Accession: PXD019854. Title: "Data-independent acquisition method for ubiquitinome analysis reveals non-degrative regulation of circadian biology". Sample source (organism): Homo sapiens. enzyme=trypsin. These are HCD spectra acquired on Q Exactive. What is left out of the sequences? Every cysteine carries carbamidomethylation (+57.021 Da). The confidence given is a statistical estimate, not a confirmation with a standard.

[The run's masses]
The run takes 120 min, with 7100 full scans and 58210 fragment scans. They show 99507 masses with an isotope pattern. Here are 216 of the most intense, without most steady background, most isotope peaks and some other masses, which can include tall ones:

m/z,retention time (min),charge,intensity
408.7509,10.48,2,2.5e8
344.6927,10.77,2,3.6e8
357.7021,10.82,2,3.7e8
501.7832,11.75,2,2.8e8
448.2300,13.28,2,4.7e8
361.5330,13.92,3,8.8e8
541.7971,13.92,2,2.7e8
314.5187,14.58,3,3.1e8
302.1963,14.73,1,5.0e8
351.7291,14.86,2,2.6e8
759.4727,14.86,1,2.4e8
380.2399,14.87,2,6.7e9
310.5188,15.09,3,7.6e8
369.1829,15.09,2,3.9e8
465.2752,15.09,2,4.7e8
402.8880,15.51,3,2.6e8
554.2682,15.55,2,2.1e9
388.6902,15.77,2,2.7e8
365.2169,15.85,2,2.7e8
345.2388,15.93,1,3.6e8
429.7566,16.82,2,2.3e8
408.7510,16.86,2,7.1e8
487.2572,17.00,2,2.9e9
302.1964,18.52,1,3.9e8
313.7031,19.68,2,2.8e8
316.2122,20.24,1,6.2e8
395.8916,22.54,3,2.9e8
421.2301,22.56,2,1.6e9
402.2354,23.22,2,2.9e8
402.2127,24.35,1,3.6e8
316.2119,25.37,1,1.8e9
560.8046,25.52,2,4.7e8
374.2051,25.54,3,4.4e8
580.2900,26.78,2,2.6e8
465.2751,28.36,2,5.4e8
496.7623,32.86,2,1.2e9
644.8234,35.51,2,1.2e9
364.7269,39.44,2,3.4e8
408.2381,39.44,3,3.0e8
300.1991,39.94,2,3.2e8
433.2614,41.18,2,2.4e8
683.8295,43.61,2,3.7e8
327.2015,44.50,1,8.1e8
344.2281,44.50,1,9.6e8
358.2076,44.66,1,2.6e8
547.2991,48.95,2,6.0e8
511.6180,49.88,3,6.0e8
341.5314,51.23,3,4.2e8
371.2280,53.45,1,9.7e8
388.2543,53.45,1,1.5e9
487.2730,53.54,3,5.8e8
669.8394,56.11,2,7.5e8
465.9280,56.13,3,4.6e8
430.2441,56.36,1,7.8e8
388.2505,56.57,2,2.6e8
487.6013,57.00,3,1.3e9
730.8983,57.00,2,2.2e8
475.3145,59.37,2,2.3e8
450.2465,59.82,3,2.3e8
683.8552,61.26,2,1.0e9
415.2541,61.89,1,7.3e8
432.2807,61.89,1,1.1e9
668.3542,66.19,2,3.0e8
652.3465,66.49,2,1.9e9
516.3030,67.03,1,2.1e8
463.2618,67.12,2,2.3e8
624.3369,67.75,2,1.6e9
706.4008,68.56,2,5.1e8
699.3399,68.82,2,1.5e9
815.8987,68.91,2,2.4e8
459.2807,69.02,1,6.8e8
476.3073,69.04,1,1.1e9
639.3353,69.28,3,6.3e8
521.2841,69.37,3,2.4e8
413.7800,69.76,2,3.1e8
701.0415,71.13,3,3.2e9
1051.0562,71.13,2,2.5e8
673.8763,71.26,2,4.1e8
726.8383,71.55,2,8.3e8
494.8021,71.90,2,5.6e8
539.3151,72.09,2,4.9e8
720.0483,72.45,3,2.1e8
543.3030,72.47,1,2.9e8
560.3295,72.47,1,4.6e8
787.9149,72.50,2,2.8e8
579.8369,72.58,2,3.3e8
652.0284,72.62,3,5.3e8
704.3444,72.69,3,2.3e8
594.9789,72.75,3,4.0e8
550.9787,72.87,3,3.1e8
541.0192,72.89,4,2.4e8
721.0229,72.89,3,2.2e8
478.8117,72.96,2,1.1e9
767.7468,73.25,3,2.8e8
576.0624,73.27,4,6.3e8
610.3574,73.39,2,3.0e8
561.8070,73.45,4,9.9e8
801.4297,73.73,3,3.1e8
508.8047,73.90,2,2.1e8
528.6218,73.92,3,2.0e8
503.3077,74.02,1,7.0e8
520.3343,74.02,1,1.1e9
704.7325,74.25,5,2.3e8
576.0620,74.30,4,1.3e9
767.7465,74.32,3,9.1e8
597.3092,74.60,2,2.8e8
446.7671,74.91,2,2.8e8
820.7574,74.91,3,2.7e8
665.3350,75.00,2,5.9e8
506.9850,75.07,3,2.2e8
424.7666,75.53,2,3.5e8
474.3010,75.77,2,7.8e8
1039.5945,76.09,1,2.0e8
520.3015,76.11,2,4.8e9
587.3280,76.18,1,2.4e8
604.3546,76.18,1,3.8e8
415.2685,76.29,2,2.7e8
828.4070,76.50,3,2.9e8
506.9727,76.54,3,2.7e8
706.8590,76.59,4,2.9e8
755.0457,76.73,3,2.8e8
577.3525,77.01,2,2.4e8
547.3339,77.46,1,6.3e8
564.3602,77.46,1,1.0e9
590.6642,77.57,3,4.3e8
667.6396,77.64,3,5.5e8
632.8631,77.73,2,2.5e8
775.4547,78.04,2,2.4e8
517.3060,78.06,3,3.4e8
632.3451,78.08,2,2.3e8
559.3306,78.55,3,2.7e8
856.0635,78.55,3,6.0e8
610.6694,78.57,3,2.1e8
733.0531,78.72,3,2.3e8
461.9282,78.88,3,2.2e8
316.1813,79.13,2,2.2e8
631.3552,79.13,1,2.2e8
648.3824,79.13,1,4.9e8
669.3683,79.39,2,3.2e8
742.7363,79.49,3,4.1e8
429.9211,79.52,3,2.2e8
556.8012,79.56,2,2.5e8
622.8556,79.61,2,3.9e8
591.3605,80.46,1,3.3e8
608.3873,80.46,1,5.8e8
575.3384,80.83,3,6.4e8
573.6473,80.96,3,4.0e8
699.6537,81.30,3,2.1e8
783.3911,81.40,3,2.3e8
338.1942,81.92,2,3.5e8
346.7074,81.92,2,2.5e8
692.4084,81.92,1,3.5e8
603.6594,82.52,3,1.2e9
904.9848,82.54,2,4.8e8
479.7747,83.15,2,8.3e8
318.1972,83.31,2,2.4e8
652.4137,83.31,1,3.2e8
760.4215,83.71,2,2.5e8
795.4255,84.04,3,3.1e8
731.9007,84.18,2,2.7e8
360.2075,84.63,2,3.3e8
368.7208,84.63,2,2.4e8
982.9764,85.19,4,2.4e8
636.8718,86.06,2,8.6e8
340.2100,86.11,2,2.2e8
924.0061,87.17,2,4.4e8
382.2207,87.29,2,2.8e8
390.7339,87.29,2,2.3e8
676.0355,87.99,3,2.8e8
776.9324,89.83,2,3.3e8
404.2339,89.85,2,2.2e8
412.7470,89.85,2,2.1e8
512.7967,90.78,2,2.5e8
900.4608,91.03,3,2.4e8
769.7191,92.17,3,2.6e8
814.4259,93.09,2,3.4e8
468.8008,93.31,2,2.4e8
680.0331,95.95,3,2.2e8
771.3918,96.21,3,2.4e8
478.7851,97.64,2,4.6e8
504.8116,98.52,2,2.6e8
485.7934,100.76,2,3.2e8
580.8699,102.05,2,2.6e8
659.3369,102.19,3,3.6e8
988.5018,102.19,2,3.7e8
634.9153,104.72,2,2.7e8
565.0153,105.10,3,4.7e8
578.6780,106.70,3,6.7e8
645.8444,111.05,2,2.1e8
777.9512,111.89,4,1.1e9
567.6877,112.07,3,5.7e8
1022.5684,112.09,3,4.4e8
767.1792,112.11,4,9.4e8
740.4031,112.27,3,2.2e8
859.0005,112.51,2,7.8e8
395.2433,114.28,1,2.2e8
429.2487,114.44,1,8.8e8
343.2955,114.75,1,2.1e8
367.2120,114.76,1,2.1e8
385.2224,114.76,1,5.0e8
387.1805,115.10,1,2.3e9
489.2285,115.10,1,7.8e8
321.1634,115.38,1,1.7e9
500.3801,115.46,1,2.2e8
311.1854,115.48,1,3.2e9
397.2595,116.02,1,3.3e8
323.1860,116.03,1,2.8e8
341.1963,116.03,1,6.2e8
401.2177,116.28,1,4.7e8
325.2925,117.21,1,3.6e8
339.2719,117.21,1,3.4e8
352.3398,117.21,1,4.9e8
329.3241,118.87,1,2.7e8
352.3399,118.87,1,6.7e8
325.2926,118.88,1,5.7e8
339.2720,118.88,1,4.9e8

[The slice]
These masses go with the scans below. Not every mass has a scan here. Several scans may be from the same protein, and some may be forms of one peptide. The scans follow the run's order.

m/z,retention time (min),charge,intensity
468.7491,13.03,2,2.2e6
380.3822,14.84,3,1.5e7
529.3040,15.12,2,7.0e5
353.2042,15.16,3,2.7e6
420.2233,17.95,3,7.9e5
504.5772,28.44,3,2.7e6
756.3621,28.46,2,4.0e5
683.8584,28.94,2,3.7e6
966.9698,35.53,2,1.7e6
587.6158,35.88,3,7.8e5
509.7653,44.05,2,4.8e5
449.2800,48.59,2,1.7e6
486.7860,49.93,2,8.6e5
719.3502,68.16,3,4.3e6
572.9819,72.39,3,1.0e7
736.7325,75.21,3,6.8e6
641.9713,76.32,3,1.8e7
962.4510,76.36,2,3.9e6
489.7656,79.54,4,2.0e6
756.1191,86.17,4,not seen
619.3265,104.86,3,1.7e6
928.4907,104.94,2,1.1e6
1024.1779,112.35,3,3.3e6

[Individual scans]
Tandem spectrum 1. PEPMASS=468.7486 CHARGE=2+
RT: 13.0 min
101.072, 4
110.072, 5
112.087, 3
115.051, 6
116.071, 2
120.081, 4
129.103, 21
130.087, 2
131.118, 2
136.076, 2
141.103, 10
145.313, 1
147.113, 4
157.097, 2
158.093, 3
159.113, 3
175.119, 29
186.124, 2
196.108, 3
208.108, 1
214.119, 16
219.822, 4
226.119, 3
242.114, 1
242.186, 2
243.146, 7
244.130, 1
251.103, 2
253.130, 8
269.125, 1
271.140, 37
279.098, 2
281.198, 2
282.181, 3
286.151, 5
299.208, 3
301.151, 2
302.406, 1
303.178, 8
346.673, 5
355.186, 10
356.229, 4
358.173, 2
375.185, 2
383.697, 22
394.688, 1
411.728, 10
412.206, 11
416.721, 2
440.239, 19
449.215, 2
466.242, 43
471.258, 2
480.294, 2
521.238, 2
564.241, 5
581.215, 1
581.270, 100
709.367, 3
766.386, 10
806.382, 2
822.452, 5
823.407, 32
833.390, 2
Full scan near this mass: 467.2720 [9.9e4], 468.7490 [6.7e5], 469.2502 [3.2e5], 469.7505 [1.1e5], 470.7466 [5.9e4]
Top candidate: no confident match

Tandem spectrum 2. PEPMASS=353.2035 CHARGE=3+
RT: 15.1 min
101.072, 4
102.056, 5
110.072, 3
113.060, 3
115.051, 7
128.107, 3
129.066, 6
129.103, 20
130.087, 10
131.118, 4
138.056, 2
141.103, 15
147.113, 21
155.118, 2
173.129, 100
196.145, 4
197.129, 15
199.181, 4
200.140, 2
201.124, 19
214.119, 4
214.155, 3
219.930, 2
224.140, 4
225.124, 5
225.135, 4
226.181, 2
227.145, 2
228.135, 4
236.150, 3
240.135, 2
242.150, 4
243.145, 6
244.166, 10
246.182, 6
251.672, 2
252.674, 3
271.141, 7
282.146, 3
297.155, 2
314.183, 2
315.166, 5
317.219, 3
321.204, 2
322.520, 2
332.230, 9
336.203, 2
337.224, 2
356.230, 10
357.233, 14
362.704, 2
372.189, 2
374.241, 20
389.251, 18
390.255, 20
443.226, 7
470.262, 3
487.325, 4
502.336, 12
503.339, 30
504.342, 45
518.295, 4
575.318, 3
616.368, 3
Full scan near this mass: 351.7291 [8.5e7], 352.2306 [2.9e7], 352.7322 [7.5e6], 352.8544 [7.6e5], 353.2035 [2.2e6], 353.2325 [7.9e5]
Top candidate: QILQGEK(gg)K (90%)
Identified fragments: 101.072 = a1, 102.056 = immonium E, 129.103 = y1-H2O, 130.087 = y1-NH3, 147.113 = y1, 214.155 = a2, 224.140 = b2-H2O, 225.124 = b2-NH3, 242.150 = b2, 337.224 = b3-H2O, 389.251 = y2, 518.295 = y3, 575.318 = y4

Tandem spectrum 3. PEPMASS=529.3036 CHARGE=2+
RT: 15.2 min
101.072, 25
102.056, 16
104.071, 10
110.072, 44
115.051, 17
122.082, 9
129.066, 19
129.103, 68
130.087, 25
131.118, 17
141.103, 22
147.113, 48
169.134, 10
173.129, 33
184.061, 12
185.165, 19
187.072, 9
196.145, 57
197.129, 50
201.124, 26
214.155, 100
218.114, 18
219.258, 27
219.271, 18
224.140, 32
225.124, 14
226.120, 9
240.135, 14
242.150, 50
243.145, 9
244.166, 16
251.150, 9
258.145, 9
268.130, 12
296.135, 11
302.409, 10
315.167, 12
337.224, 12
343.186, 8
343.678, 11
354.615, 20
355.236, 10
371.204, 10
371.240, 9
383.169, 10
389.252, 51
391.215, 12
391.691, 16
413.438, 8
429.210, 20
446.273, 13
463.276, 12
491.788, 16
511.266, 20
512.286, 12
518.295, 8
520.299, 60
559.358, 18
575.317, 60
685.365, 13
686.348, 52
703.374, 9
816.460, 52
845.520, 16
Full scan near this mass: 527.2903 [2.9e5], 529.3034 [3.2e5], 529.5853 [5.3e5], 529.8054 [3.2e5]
Same neutral mass as scan 2, at another charge and at about the same time. Shared peaks include scan 2's b2, y1, y2, y3 and y4.
Top candidate: QILQGEK(gg)K (99%)
Identified fragments: 101.072 = a1, 102.056 = immonium E, 129.103 = y1-H2O, 130.087 = y1-NH3, 147.113 = y1, 187.072 = internal GE, 214.155 = a2, 224.140 = b2-H2O, 225.124 = b2-NH3, 242.150 = b2, 337.224 = b3-H2O, 343.186 = y5-H2O++, 343.678 = y5-NH3++, 355.236 = b3, 371.240 = y2-H2O, 389.252 = y2, 429.210 = internal GEK(gg), 518.295 = y3, 520.299 = p-H2O++, 575.317 = y4, 685.365 = y5-H2O, 686.348 = y5-NH3, 703.374 = y5, 816.460 = y6

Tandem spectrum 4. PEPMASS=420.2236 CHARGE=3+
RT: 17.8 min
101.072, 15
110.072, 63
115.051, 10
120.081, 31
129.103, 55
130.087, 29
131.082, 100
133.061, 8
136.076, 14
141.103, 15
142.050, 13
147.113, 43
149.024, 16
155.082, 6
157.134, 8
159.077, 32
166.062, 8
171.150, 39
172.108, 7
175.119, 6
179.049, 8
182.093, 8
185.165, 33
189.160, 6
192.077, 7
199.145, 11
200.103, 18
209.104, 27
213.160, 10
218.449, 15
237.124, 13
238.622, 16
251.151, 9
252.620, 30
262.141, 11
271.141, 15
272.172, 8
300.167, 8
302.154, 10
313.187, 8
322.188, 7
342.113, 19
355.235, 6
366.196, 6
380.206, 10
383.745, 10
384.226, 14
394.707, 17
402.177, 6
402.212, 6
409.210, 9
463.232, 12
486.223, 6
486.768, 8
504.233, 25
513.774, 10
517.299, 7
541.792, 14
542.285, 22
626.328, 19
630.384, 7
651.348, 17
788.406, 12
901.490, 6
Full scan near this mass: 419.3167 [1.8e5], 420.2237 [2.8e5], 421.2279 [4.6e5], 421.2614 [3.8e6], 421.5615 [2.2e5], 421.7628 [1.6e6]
Top candidate: SAQAIHK(gg)FDK (99%)
Identified fragments: 101.072 = immonium Q, 110.072 = immonium H, 120.081 = immonium F, 129.103 = y1-H2O, 130.087 = y1-NH3, 131.082 = a2, 147.113 = y1, 159.077 = b2, 262.141 = y2, 271.141 = internal AQA, 313.187 = internal QAI, 322.188 = internal AIH, 384.226 = internal AQAI, 394.707 = y5++, 409.210 = y3, 486.768 = y7++, 541.792 = y8-H2O++, 542.285 = y8-NH3++, 651.348 = y4, 788.406 = y5, 901.490 = y6

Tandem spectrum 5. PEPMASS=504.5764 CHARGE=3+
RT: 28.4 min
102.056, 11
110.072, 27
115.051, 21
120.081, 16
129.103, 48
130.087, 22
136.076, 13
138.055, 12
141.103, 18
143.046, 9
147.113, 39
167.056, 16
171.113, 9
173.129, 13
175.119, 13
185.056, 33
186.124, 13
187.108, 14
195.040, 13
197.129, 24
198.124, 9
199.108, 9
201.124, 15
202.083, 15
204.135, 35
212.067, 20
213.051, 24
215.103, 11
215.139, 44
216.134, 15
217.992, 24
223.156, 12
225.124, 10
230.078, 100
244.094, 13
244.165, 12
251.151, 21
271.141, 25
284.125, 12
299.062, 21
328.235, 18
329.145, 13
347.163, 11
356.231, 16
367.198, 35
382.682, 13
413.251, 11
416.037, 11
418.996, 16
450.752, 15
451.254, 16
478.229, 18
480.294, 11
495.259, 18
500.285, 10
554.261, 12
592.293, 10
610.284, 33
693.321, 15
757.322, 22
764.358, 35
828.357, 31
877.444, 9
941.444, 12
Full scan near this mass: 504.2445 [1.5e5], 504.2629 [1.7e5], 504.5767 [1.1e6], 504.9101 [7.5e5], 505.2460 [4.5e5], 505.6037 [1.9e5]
Top candidate: DNVK(gg)IAM(ox)DQYGK (99%)
Identified fragments: 129.103 = y1-H2O, 130.087 = y1-NH3, 136.076 = immonium Y, 147.113 = y1, 186.124 = y2-H2O, 187.108 = y2-NH3, 202.083 = a2, 204.135 = y2, 212.067 = b2-H2O, 213.051 = b2-NH3, 230.078 = b2, 329.145 = b3, 367.198 = y3, 478.229 = y4-NH3, 495.259 = y4, 554.261 = b4-NH3, 592.293 = y9++, 610.284 = y5, 693.321 = y6-CH4SO, 757.322 = y6, 764.358 = y7-CH4SO, 828.357 = y7, 877.444 = y8-CH4SO, 941.444 = y8

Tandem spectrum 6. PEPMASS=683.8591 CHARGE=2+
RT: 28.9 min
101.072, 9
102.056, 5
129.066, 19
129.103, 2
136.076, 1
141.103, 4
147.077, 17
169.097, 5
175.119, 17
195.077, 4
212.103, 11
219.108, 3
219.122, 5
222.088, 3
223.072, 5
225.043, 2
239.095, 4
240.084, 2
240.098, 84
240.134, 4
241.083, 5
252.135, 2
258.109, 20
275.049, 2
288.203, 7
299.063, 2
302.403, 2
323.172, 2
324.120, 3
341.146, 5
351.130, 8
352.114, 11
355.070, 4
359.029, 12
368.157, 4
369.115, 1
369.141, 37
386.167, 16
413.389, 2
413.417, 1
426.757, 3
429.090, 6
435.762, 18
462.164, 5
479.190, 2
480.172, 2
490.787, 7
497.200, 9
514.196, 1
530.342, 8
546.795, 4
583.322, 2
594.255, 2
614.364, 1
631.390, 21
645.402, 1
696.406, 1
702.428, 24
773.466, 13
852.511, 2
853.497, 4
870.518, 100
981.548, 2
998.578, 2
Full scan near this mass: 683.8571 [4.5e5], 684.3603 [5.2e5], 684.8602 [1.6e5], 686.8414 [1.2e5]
Top candidate: (pyro)-QQEQPAATK(gg)IR (99%)
Identified fragments: 101.072 = immonium Q, 102.056 = immonium E, 141.103 = internal PA-CO, 169.097 = internal PA, 175.119 = y1, 212.103 = a2, 222.088 = b2-H2O, 223.072 = b2-NH3, 240.098 = b2, 240.134 = internal PAA, 258.109 = internal QE, 288.203 = y2, 341.146 = a3, 351.130 = b3-H2O, 352.114 = b3-NH3, 368.157 = internal QEQ-H2O, 369.141 = b3, 386.167 = internal QEQ, 426.757 = y7-H2O++, 435.762 = y7++, 479.190 = b4-H2O, 480.172 = b4-NH3, 490.787 = y8-H2O++, 497.200 = b4, 530.342 = y3, 583.322 = internal PAATK(gg), 594.255 = b5, 614.364 = y4-NH3, 631.390 = y4, 696.406 = internal PAATK(gg)I, 702.428 = y5, 773.466 = y6, 852.511 = y7-H2O, 853.497 = y7-NH3, 870.518 = y7, 981.548 = y8-NH3, 998.578 = y8

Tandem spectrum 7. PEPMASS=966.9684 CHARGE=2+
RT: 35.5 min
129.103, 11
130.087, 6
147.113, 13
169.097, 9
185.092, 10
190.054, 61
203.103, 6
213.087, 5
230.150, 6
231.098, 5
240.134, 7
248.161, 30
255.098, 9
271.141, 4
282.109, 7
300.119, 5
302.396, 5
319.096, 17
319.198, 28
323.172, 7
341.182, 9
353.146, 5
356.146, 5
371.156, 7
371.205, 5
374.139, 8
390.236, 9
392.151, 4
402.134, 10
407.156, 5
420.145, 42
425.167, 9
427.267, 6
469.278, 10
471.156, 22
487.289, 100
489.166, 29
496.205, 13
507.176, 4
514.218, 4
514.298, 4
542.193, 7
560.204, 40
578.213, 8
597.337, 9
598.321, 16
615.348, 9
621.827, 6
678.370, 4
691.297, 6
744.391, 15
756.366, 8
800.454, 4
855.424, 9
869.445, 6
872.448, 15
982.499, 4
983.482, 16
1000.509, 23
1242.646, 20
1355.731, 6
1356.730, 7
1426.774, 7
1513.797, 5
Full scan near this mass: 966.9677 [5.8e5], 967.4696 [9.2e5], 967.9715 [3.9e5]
Top candidate: (ac)-M(ox)ETSALK(gg)QQEQPAATK (99%)
Identified fragments: 129.103 = y1-H2O, 130.087 = y1-NH3, 147.113 = y1, 169.097 = internal PA, 190.054 = b1, 203.103 = internal ET-CO, 213.087 = internal ET-H2O, 230.150 = y2-H2O, 231.098 = internal ET, 240.134 = internal PAA, 248.161 = y2, 255.098 = b2-CH4SO, 319.096 = b2, 319.198 = y3, 341.182 = internal PAAT, 356.146 = b3-CH4SO, 371.205 = internal K(gg)Q, 390.236 = y4, 392.151 = a3, 402.134 = b3-H2O, 420.145 = b3, 427.267 = internal ALK(gg), 469.278 = y5-H2O, 487.289 = y5, 489.166 = b4-H2O, 507.176 = b4, 514.218 = b5-CH4SO, 514.298 = internal SALK(gg), 560.204 = b5-H2O, 578.213 = b5, 597.337 = y6-H2O, 598.321 = y6-NH3, 615.348 = y6, 621.827 = y10++, 678.370 = y11++, 691.297 = b6, 744.391 = y7, 855.424 = y8-NH3, 872.448 = y8, 982.499 = y9-H2O, 983.482 = y9-NH3, 1000.509 = y9, 1242.646 = y10, 1355.731 = y11, 1356.730 = y11 13C, 1426.774 = y12, 1513.797 = y13

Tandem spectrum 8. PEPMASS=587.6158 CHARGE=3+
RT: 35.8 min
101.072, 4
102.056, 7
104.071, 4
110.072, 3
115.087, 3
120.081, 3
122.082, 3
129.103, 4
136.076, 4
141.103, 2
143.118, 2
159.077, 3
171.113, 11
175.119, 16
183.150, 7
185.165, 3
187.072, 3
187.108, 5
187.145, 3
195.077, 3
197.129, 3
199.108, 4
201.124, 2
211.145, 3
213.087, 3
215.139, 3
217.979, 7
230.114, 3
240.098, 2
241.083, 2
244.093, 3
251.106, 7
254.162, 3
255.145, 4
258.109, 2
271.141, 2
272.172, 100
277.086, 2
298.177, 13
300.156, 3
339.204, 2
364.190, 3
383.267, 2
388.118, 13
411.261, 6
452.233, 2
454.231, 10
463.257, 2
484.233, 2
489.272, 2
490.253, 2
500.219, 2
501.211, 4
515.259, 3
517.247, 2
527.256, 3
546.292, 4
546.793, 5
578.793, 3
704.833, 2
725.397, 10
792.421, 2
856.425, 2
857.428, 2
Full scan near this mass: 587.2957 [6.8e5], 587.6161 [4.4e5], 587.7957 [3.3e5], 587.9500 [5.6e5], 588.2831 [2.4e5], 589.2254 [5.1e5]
Top candidate: QEM(ox)LK(gg)EM(ox)PLQDPR (90%)
Identified fragments: 101.072 = a1, 102.056 = immonium E, 175.119 = y1, 183.150 = internal PL-CO, 211.145 = internal PL, 213.087 = internal DP, 230.114 = a2, 240.098 = b2-H2O, 241.083 = b2-NH3, 244.093 = internal QD, 254.162 = y2-H2O, 255.145 = y2-NH3, 258.109 = b2, 272.172 = y2, 277.086 = internal EM(ox), 339.204 = internal PLQ, 388.118 = b3-NH3, 454.231 = b4-CH4SO, 500.219 = b4-H2O, 515.259 = y4, 725.397 = y6

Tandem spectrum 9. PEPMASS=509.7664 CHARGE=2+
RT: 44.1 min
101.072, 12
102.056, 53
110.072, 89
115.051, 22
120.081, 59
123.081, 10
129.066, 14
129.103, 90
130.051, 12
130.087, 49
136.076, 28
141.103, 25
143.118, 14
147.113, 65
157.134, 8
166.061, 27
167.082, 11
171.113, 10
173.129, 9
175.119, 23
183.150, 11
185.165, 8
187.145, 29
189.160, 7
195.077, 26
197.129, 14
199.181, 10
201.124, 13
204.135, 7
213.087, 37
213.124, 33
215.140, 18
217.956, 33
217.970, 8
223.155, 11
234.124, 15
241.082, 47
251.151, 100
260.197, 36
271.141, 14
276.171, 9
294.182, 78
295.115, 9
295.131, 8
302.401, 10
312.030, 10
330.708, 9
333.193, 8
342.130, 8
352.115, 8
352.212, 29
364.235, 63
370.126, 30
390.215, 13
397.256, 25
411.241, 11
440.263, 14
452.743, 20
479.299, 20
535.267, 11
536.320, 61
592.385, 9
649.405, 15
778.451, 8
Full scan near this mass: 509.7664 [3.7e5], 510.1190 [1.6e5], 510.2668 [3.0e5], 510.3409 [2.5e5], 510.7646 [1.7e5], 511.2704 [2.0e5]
Top candidate: (pyro)-QEELK(gg)FK (99%)
Identified fragments: 101.072 = immonium Q, 102.056 = immonium E, 120.081 = immonium F, 129.103 = y1-H2O, 130.087 = y1-NH3, 147.113 = y1, 213.087 = a2, 241.082 = b2, 276.171 = y2-H2O, 294.182 = y2, 342.130 = a3, 352.115 = b3-H2O, 370.126 = b3, 536.320 = y3, 649.405 = y4, 778.451 = y5

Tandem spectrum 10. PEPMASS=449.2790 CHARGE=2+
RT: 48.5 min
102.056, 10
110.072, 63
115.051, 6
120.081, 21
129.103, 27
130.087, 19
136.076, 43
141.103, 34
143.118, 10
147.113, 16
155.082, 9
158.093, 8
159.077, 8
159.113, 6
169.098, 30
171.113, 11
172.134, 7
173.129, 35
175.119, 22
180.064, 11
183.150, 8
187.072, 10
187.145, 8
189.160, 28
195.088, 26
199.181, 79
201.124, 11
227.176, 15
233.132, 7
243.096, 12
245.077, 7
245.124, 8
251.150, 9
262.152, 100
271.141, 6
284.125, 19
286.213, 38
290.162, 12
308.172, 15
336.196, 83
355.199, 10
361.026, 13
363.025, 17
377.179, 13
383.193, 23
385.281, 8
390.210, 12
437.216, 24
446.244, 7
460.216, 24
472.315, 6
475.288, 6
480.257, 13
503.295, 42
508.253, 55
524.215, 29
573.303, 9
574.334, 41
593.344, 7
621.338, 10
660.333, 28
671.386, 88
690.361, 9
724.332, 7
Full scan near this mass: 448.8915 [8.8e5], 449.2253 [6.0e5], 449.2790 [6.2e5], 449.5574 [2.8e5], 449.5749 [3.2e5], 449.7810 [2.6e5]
Top candidate: IIPALQSR (95%)
Identified fragments: 158.093 = y1-NH3, 175.119 = y1, 199.181 = a2, 227.176 = b2, 245.124 = y2-NH3, 262.152 = y2, 336.196 = y6++, 390.210 = y3, 503.295 = y4, 574.334 = y5, 671.386 = y6
Probably mixed in: HGLEAISIM(ox)DSR [z=3] - 195.088 = b2, 308.172 = b3, 377.179 = y3, 437.216 = b4, 508.253 = b5, 524.215 = y4, 621.338 = b6, 724.332 = y6

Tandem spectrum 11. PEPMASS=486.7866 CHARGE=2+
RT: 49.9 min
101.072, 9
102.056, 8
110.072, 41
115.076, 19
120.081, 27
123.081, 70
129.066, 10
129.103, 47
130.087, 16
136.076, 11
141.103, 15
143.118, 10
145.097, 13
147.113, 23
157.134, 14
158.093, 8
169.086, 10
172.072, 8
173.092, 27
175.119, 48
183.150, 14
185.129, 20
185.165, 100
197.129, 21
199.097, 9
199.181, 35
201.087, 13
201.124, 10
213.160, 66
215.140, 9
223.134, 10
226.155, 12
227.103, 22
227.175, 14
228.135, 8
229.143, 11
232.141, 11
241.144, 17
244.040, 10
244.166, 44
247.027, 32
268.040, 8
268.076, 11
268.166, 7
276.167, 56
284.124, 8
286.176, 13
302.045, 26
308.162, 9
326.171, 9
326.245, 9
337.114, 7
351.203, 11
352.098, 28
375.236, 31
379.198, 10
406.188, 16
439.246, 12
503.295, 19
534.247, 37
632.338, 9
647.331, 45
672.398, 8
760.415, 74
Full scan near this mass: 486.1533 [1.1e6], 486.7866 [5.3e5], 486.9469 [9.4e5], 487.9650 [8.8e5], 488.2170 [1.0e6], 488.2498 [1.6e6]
Top candidate: VIIIQACR (99%)
Identified fragments: 101.072 = immonium Q, 158.093 = y1-NH3, 175.119 = y1, 185.165 = a2, 213.160 = b2, 326.245 = b3, 406.188 = y3, 534.247 = y4, 647.331 = y5, 760.415 = y6

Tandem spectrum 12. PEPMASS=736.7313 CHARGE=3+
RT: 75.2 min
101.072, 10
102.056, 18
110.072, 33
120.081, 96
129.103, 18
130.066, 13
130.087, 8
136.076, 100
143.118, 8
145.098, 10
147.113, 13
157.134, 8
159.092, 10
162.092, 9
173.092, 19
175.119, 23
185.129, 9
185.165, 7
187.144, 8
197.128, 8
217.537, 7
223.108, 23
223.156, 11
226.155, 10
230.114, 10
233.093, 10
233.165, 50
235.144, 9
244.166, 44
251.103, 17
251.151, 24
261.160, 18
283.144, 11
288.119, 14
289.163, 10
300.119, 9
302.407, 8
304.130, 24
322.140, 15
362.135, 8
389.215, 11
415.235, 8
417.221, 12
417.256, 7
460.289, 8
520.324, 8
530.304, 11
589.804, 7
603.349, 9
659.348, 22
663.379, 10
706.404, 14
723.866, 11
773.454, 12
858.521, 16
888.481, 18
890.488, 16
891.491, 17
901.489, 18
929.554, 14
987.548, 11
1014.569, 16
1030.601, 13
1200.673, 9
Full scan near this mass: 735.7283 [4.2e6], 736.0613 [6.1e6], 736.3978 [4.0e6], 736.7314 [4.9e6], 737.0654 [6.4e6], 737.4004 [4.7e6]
Top candidate: HLVGLWTADNATATNLLK(gg)R (90%)
Identified fragments: 110.072 = immonium H, 159.092 = immonium W, 175.119 = y1, 223.156 = a2, 251.151 = b2, 417.256 = y2, 520.324 = b5, 589.804 = b11++, 706.404 = b6, 858.521 = y6, 901.489 = y15++, 929.554 = y7, 1030.601 = y8

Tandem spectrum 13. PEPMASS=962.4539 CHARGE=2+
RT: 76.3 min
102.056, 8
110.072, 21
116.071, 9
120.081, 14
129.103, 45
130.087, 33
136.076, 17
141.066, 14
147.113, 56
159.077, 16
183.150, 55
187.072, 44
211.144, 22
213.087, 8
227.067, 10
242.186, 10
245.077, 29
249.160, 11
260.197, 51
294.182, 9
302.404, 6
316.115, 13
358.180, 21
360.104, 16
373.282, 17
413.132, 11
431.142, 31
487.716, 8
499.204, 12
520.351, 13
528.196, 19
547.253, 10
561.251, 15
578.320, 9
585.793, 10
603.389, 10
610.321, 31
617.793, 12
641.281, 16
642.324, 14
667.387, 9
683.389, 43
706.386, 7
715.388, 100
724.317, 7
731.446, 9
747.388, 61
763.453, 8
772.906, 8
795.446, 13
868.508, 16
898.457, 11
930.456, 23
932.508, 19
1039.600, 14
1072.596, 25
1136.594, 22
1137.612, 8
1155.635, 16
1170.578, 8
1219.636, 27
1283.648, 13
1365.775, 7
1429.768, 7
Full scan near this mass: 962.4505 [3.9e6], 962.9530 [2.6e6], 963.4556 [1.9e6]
Top candidate: ADEDPIM(ox)GFHQM(ox)FLLK (99%)
Identified fragments: 102.056 = immonium E, 110.072 = immonium H, 120.081 = immonium F, 129.103 = y1-H2O, 130.087 = y1-NH3, 147.113 = y1, 159.077 = a2, 183.150 = internal PI-CO, 187.072 = b2, 211.144 = internal PI, 213.087 = internal DP, 227.067 = internal DE-H2O, 242.186 = y2-H2O, 245.077 = internal DE, 260.197 = y2, 316.115 = b3, 358.180 = internal PIM(ox), 360.104 = internal DED, 373.282 = y3, 413.132 = b4-H2O, 431.142 = b4, 520.351 = y4, 528.196 = b5, 603.389 = y5-CH4SO, 610.321 = y10-CH4SO++, 641.281 = b6, 642.324 = y10++, 667.387 = y5, 715.388 = y12-CH4SO++, 724.317 = b7-CH4SO, 731.446 = y6-CH4SO, 747.388 = y12++, 795.446 = y6, 868.508 = y7-CH4SO, 930.456 = p-CH4SO++, 932.508 = y7, 1072.596 = y9-CH4SO, 1136.594 = y9, 1219.636 = y10-CH4SO, 1429.768 = y12-CH4SO

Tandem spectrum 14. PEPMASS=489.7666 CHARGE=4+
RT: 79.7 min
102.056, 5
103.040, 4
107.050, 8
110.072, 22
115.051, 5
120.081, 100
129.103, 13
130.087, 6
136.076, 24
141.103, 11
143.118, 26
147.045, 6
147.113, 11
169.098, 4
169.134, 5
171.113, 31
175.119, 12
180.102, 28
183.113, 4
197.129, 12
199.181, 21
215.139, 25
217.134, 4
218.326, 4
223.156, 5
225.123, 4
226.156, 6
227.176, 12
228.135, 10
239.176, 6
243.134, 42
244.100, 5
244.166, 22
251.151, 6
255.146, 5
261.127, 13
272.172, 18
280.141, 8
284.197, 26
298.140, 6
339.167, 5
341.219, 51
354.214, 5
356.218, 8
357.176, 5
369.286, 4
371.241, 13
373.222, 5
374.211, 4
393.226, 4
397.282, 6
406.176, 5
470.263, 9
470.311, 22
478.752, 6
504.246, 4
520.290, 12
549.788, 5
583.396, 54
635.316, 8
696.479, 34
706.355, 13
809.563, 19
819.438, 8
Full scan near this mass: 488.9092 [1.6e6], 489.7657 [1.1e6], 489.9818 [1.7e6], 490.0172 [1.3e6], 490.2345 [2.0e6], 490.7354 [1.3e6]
Top candidate: LM(ox)IEK(gg)IAAHLADFTPR (99%)
Identified fragments: 102.056 = immonium E, 110.072 = immonium H, 120.081 = immonium F, 175.119 = y1, 197.129 = b2-CH4SO, 255.146 = y2-NH3, 261.127 = b2, 272.172 = y2, 280.141 = internal AAH, 373.222 = y3, 374.211 = b3, 393.226 = internal IAAH, 478.752 = y8++, 520.290 = y4, 549.788 = y10++, 635.316 = y5, 706.355 = y6, 819.438 = y7
Probably mixed in: AVIILVPVR [z=2] - 171.113 = b2, 284.197 = b3, 371.241 = y3, 397.282 = b4, 470.311 = y4, 583.396 = y5, 696.479 = y6, 809.563 = y7

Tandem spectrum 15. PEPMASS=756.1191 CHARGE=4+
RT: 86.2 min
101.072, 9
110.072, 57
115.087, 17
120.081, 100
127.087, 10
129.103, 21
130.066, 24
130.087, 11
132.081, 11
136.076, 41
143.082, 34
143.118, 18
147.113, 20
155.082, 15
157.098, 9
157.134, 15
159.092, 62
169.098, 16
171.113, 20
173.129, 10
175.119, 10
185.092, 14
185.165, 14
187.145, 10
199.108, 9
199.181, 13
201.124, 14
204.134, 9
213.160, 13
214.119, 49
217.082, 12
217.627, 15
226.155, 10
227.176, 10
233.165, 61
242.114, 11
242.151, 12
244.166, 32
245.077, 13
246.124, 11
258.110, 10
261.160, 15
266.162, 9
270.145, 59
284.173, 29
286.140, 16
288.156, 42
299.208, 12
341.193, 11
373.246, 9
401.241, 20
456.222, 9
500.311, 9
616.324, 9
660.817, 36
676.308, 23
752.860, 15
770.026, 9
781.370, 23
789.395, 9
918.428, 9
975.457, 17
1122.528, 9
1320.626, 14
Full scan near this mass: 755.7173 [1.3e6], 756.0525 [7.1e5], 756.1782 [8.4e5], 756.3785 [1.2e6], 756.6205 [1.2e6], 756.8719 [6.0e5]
Top candidate: SSIIVAADESTISWGPSPTFGELGYGDHK (99%)
Identified fragments: 110.072 = immonium H, 115.087 = internal AA-CO, 120.081 = immonium F, 127.087 = internal GP-CO, 129.103 = y1-H2O, 130.087 = y1-NH3, 136.076 = immonium Y, 143.082 = internal AA, 143.118 = internal VA-CO, 147.113 = y1, 155.082 = internal GP, 157.098 = internal PS-CO, 159.092 = immonium W, 171.113 = internal VA, 173.129 = internal SI-CO, 185.092 = internal PS, 185.165 = internal IV-CO, 199.108 = internal PT, 199.181 = internal II-CO, 201.124 = internal SI, 213.160 = internal IV, 217.082 = internal ES, 227.176 = internal II, 242.114 = internal GPS, 242.151 = internal VAA, 245.077 = internal DE, 258.110 = internal AAD, 266.162 = y2-H2O, 270.145 = b3-H2O, 284.173 = y2, 286.140 = internal SPT, 288.156 = b3, 373.246 = a4, 401.241 = b4, 456.222 = y4, 500.311 = b5, 660.817 = y12++, 676.308 = y6, 752.860 = y14++, 781.370 = y15++, 789.395 = y7, 918.428 = y8, 975.457 = y9, 1122.528 = y10, 1320.626 = y12

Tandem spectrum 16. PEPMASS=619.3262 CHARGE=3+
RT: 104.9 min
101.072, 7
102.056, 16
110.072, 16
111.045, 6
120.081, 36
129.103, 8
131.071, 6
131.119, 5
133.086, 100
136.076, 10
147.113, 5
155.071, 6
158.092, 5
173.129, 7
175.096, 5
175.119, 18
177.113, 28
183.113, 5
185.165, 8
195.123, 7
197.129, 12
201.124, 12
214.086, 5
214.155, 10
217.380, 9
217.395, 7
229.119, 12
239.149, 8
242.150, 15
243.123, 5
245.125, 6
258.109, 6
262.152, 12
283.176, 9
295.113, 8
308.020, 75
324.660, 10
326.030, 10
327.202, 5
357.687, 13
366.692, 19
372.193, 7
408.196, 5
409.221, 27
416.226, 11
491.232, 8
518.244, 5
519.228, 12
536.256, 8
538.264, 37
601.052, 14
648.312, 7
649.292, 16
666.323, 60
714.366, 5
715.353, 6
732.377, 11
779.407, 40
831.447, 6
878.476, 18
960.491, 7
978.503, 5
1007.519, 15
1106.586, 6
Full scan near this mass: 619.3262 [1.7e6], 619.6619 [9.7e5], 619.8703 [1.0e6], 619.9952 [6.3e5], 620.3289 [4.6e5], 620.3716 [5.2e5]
Top candidate: QIFM(ox)LTVEVLQEFSR (99%)
Identified fragments: 101.072 = a1, 102.056 = immonium E, 120.081 = immonium F, 158.092 = y1-NH3, 173.129 = internal TV-CO, 175.119 = y1, 183.113 = internal TV-H2O, 201.124 = internal TV, 214.155 = a2, 229.119 = internal VE, 242.150 = b2, 245.125 = y2-NH3, 258.109 = internal QE, 262.152 = y2, 295.113 = internal FM(ox), 324.660 = y5-H2O++, 372.193 = b3-NH3, 408.196 = internal IFM(ox), 409.221 = y3, 518.244 = b4-H2O, 519.228 = b4-NH3, 536.256 = b4, 538.264 = y4, 648.312 = y5-H2O, 649.292 = y5-NH3, 666.323 = y5, 732.377 = b6-H2O, 779.407 = y6, 831.447 = b7-H2O, 878.476 = y7, 960.491 = b8-H2O, 978.503 = b8, 1007.519 = y8, 1106.586 = y9

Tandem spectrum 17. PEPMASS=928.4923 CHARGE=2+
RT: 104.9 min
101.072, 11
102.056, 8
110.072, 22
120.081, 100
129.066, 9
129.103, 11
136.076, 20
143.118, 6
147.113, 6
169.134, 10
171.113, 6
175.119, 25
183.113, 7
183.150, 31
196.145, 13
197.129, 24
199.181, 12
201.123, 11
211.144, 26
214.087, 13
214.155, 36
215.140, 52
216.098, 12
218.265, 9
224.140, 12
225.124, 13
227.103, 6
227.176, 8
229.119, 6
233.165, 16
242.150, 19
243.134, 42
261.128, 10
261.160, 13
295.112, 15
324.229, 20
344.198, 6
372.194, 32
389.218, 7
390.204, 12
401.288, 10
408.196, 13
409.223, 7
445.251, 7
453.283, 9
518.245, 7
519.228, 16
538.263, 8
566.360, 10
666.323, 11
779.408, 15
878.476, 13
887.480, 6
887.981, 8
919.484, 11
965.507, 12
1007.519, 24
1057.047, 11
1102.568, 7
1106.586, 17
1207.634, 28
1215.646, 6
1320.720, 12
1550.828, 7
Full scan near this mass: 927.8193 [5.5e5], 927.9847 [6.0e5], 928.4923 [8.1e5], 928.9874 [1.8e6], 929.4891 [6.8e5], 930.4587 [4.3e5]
Same neutral mass as scan 16, in a different charge state and at about the same time. Recurring here: that scan's y1, y3, y4, y5, y6, y7, y8 and y9.
Top candidate: QIFM(ox)LTVEVLQEFSR (90%)
Identified fragments: 101.072 = a1, 102.056 = immonium E, 120.081 = immonium F, 175.119 = y1, 183.113 = internal TV-H2O, 197.129 = internal LT-H2O, 201.123 = internal TV, 214.155 = a2, 215.140 = internal LT, 224.140 = b2-H2O, 225.124 = b2-NH3, 229.119 = internal VE, 233.165 = internal IF-CO, 242.150 = b2, 261.128 = internal M(ox)L, 261.160 = internal IF, 295.112 = internal FM(ox), 372.194 = b3-NH3, 389.218 = b3, 408.196 = internal IFM(ox), 409.223 = y3, 518.245 = b4-H2O, 519.228 = b4-NH3, 538.263 = y4, 666.323 = y5, 779.408 = y6, 878.476 = y7, 919.484 = p-H2O++, 1007.519 = y8, 1106.586 = y9, 1207.634 = y10, 1320.720 = y11, 1550.828 = y13-CH4SO

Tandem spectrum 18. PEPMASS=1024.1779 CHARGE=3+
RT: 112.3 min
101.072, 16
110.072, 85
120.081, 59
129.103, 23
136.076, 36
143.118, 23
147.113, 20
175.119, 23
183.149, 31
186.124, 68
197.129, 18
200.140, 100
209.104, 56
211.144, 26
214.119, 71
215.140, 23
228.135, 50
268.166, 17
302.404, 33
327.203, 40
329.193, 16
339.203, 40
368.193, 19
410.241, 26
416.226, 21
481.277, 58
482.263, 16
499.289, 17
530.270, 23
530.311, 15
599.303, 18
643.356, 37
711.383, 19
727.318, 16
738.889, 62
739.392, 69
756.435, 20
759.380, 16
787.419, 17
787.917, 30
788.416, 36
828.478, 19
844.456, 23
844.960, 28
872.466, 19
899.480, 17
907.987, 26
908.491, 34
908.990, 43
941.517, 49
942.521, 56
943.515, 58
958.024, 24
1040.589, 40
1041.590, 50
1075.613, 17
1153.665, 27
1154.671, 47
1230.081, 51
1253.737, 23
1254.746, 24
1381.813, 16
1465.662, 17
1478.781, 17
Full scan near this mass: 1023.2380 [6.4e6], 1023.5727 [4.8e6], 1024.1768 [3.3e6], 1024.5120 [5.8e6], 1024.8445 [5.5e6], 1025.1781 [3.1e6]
Top candidate: NVLTAIPSELFSSFVNCLTHLTCSFGR (90%)
Identified fragments: 110.072 = immonium H, 120.081 = immonium F, 175.119 = y1, 186.124 = a2, 214.119 = b2, 327.203 = b3, 410.241 = b4-H2O, 481.277 = b5-H2O, 482.263 = b5-NH3, 499.289 = b5, 727.318 = y6, 1230.081 = y21++, 1465.662 = y12

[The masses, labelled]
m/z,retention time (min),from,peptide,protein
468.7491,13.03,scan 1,not assigned,-
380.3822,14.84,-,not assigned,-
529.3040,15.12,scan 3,QILQGEK(gg)K,STAT6
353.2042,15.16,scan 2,QILQGEK(gg)K,STAT6
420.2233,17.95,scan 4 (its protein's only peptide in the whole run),SAQAIHK(gg)FDK,DCAF1 (rests on one peptide)
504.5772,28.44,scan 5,DNVK(gg)IAM(ox)DQYGK,DNAJC13
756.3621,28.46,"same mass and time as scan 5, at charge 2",DNVK(gg)IAM(ox)DQYGK,DNAJC13
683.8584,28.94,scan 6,(pyro)-QQEQPAATK(gg)IR,RFC5
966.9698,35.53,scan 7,(ac)-M(ox)ETSALK(gg)QQEQPAATK,RFC5
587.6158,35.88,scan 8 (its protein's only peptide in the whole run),QEM(ox)LK(gg)EM(ox)PLQDPR,UQCC3 (rests on one peptide)
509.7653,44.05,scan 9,(pyro)-QEELK(gg)FK,STAT6
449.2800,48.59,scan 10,IIPALQSR,RFC5
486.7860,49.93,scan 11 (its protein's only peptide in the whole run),VIIIQACR,CASP1 (rests on one peptide)
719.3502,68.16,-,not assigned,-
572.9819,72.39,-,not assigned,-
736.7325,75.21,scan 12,HLVGLWTADNATATNLLK(gg)R,DNAJC13
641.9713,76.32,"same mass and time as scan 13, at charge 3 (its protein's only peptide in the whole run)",ADEDPIM(ox)GFHQM(ox)FLLK,NUTF2 (rests on one peptide)
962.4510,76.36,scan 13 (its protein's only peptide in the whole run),ADEDPIM(ox)GFHQM(ox)FLLK,NUTF2 (rests on one peptide)
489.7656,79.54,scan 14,LM(ox)IEK(gg)IAAHLADFTPR,DNAJC13
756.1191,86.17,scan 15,SSIIVAADESTISWGPSPTFGELGYGDHK,RCC2
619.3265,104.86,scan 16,QIFM(ox)LTVEVLQEFSR,XPO4
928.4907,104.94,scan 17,QIFM(ox)LTVEVLQEFSR,XPO4
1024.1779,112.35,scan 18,NVLTAIPSELFSSFVNCLTHLTCSFGR,XPO4

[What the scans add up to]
- Scans 2, 3 and 9: 2 peptides of Signal transducer and activator of transcription 6 (STAT6, P42226). These scans cover residues 101-108 and 125-131 of its 847 residues.
- Scans 5, 12 and 14: 3 peptides of DnaJ homolog subfamily C member 13 (DNAJC13, O75165). These scans cover residues 636-654, 682-693 and 1210-1225 of its 2243 residues.
- Scans 6, 7 and 10: 3 peptides of Replication factor C subunit 5 (RFC5, P40937). These scans cover residues 1-18 and 161-168 of its 340 residues.
- Scans 16, 17 and 18: 2 peptides of Exportin-4 (XPO4, Q9C0E2). These scans cover residues 197-211 and 358-384 of its 1151 residues.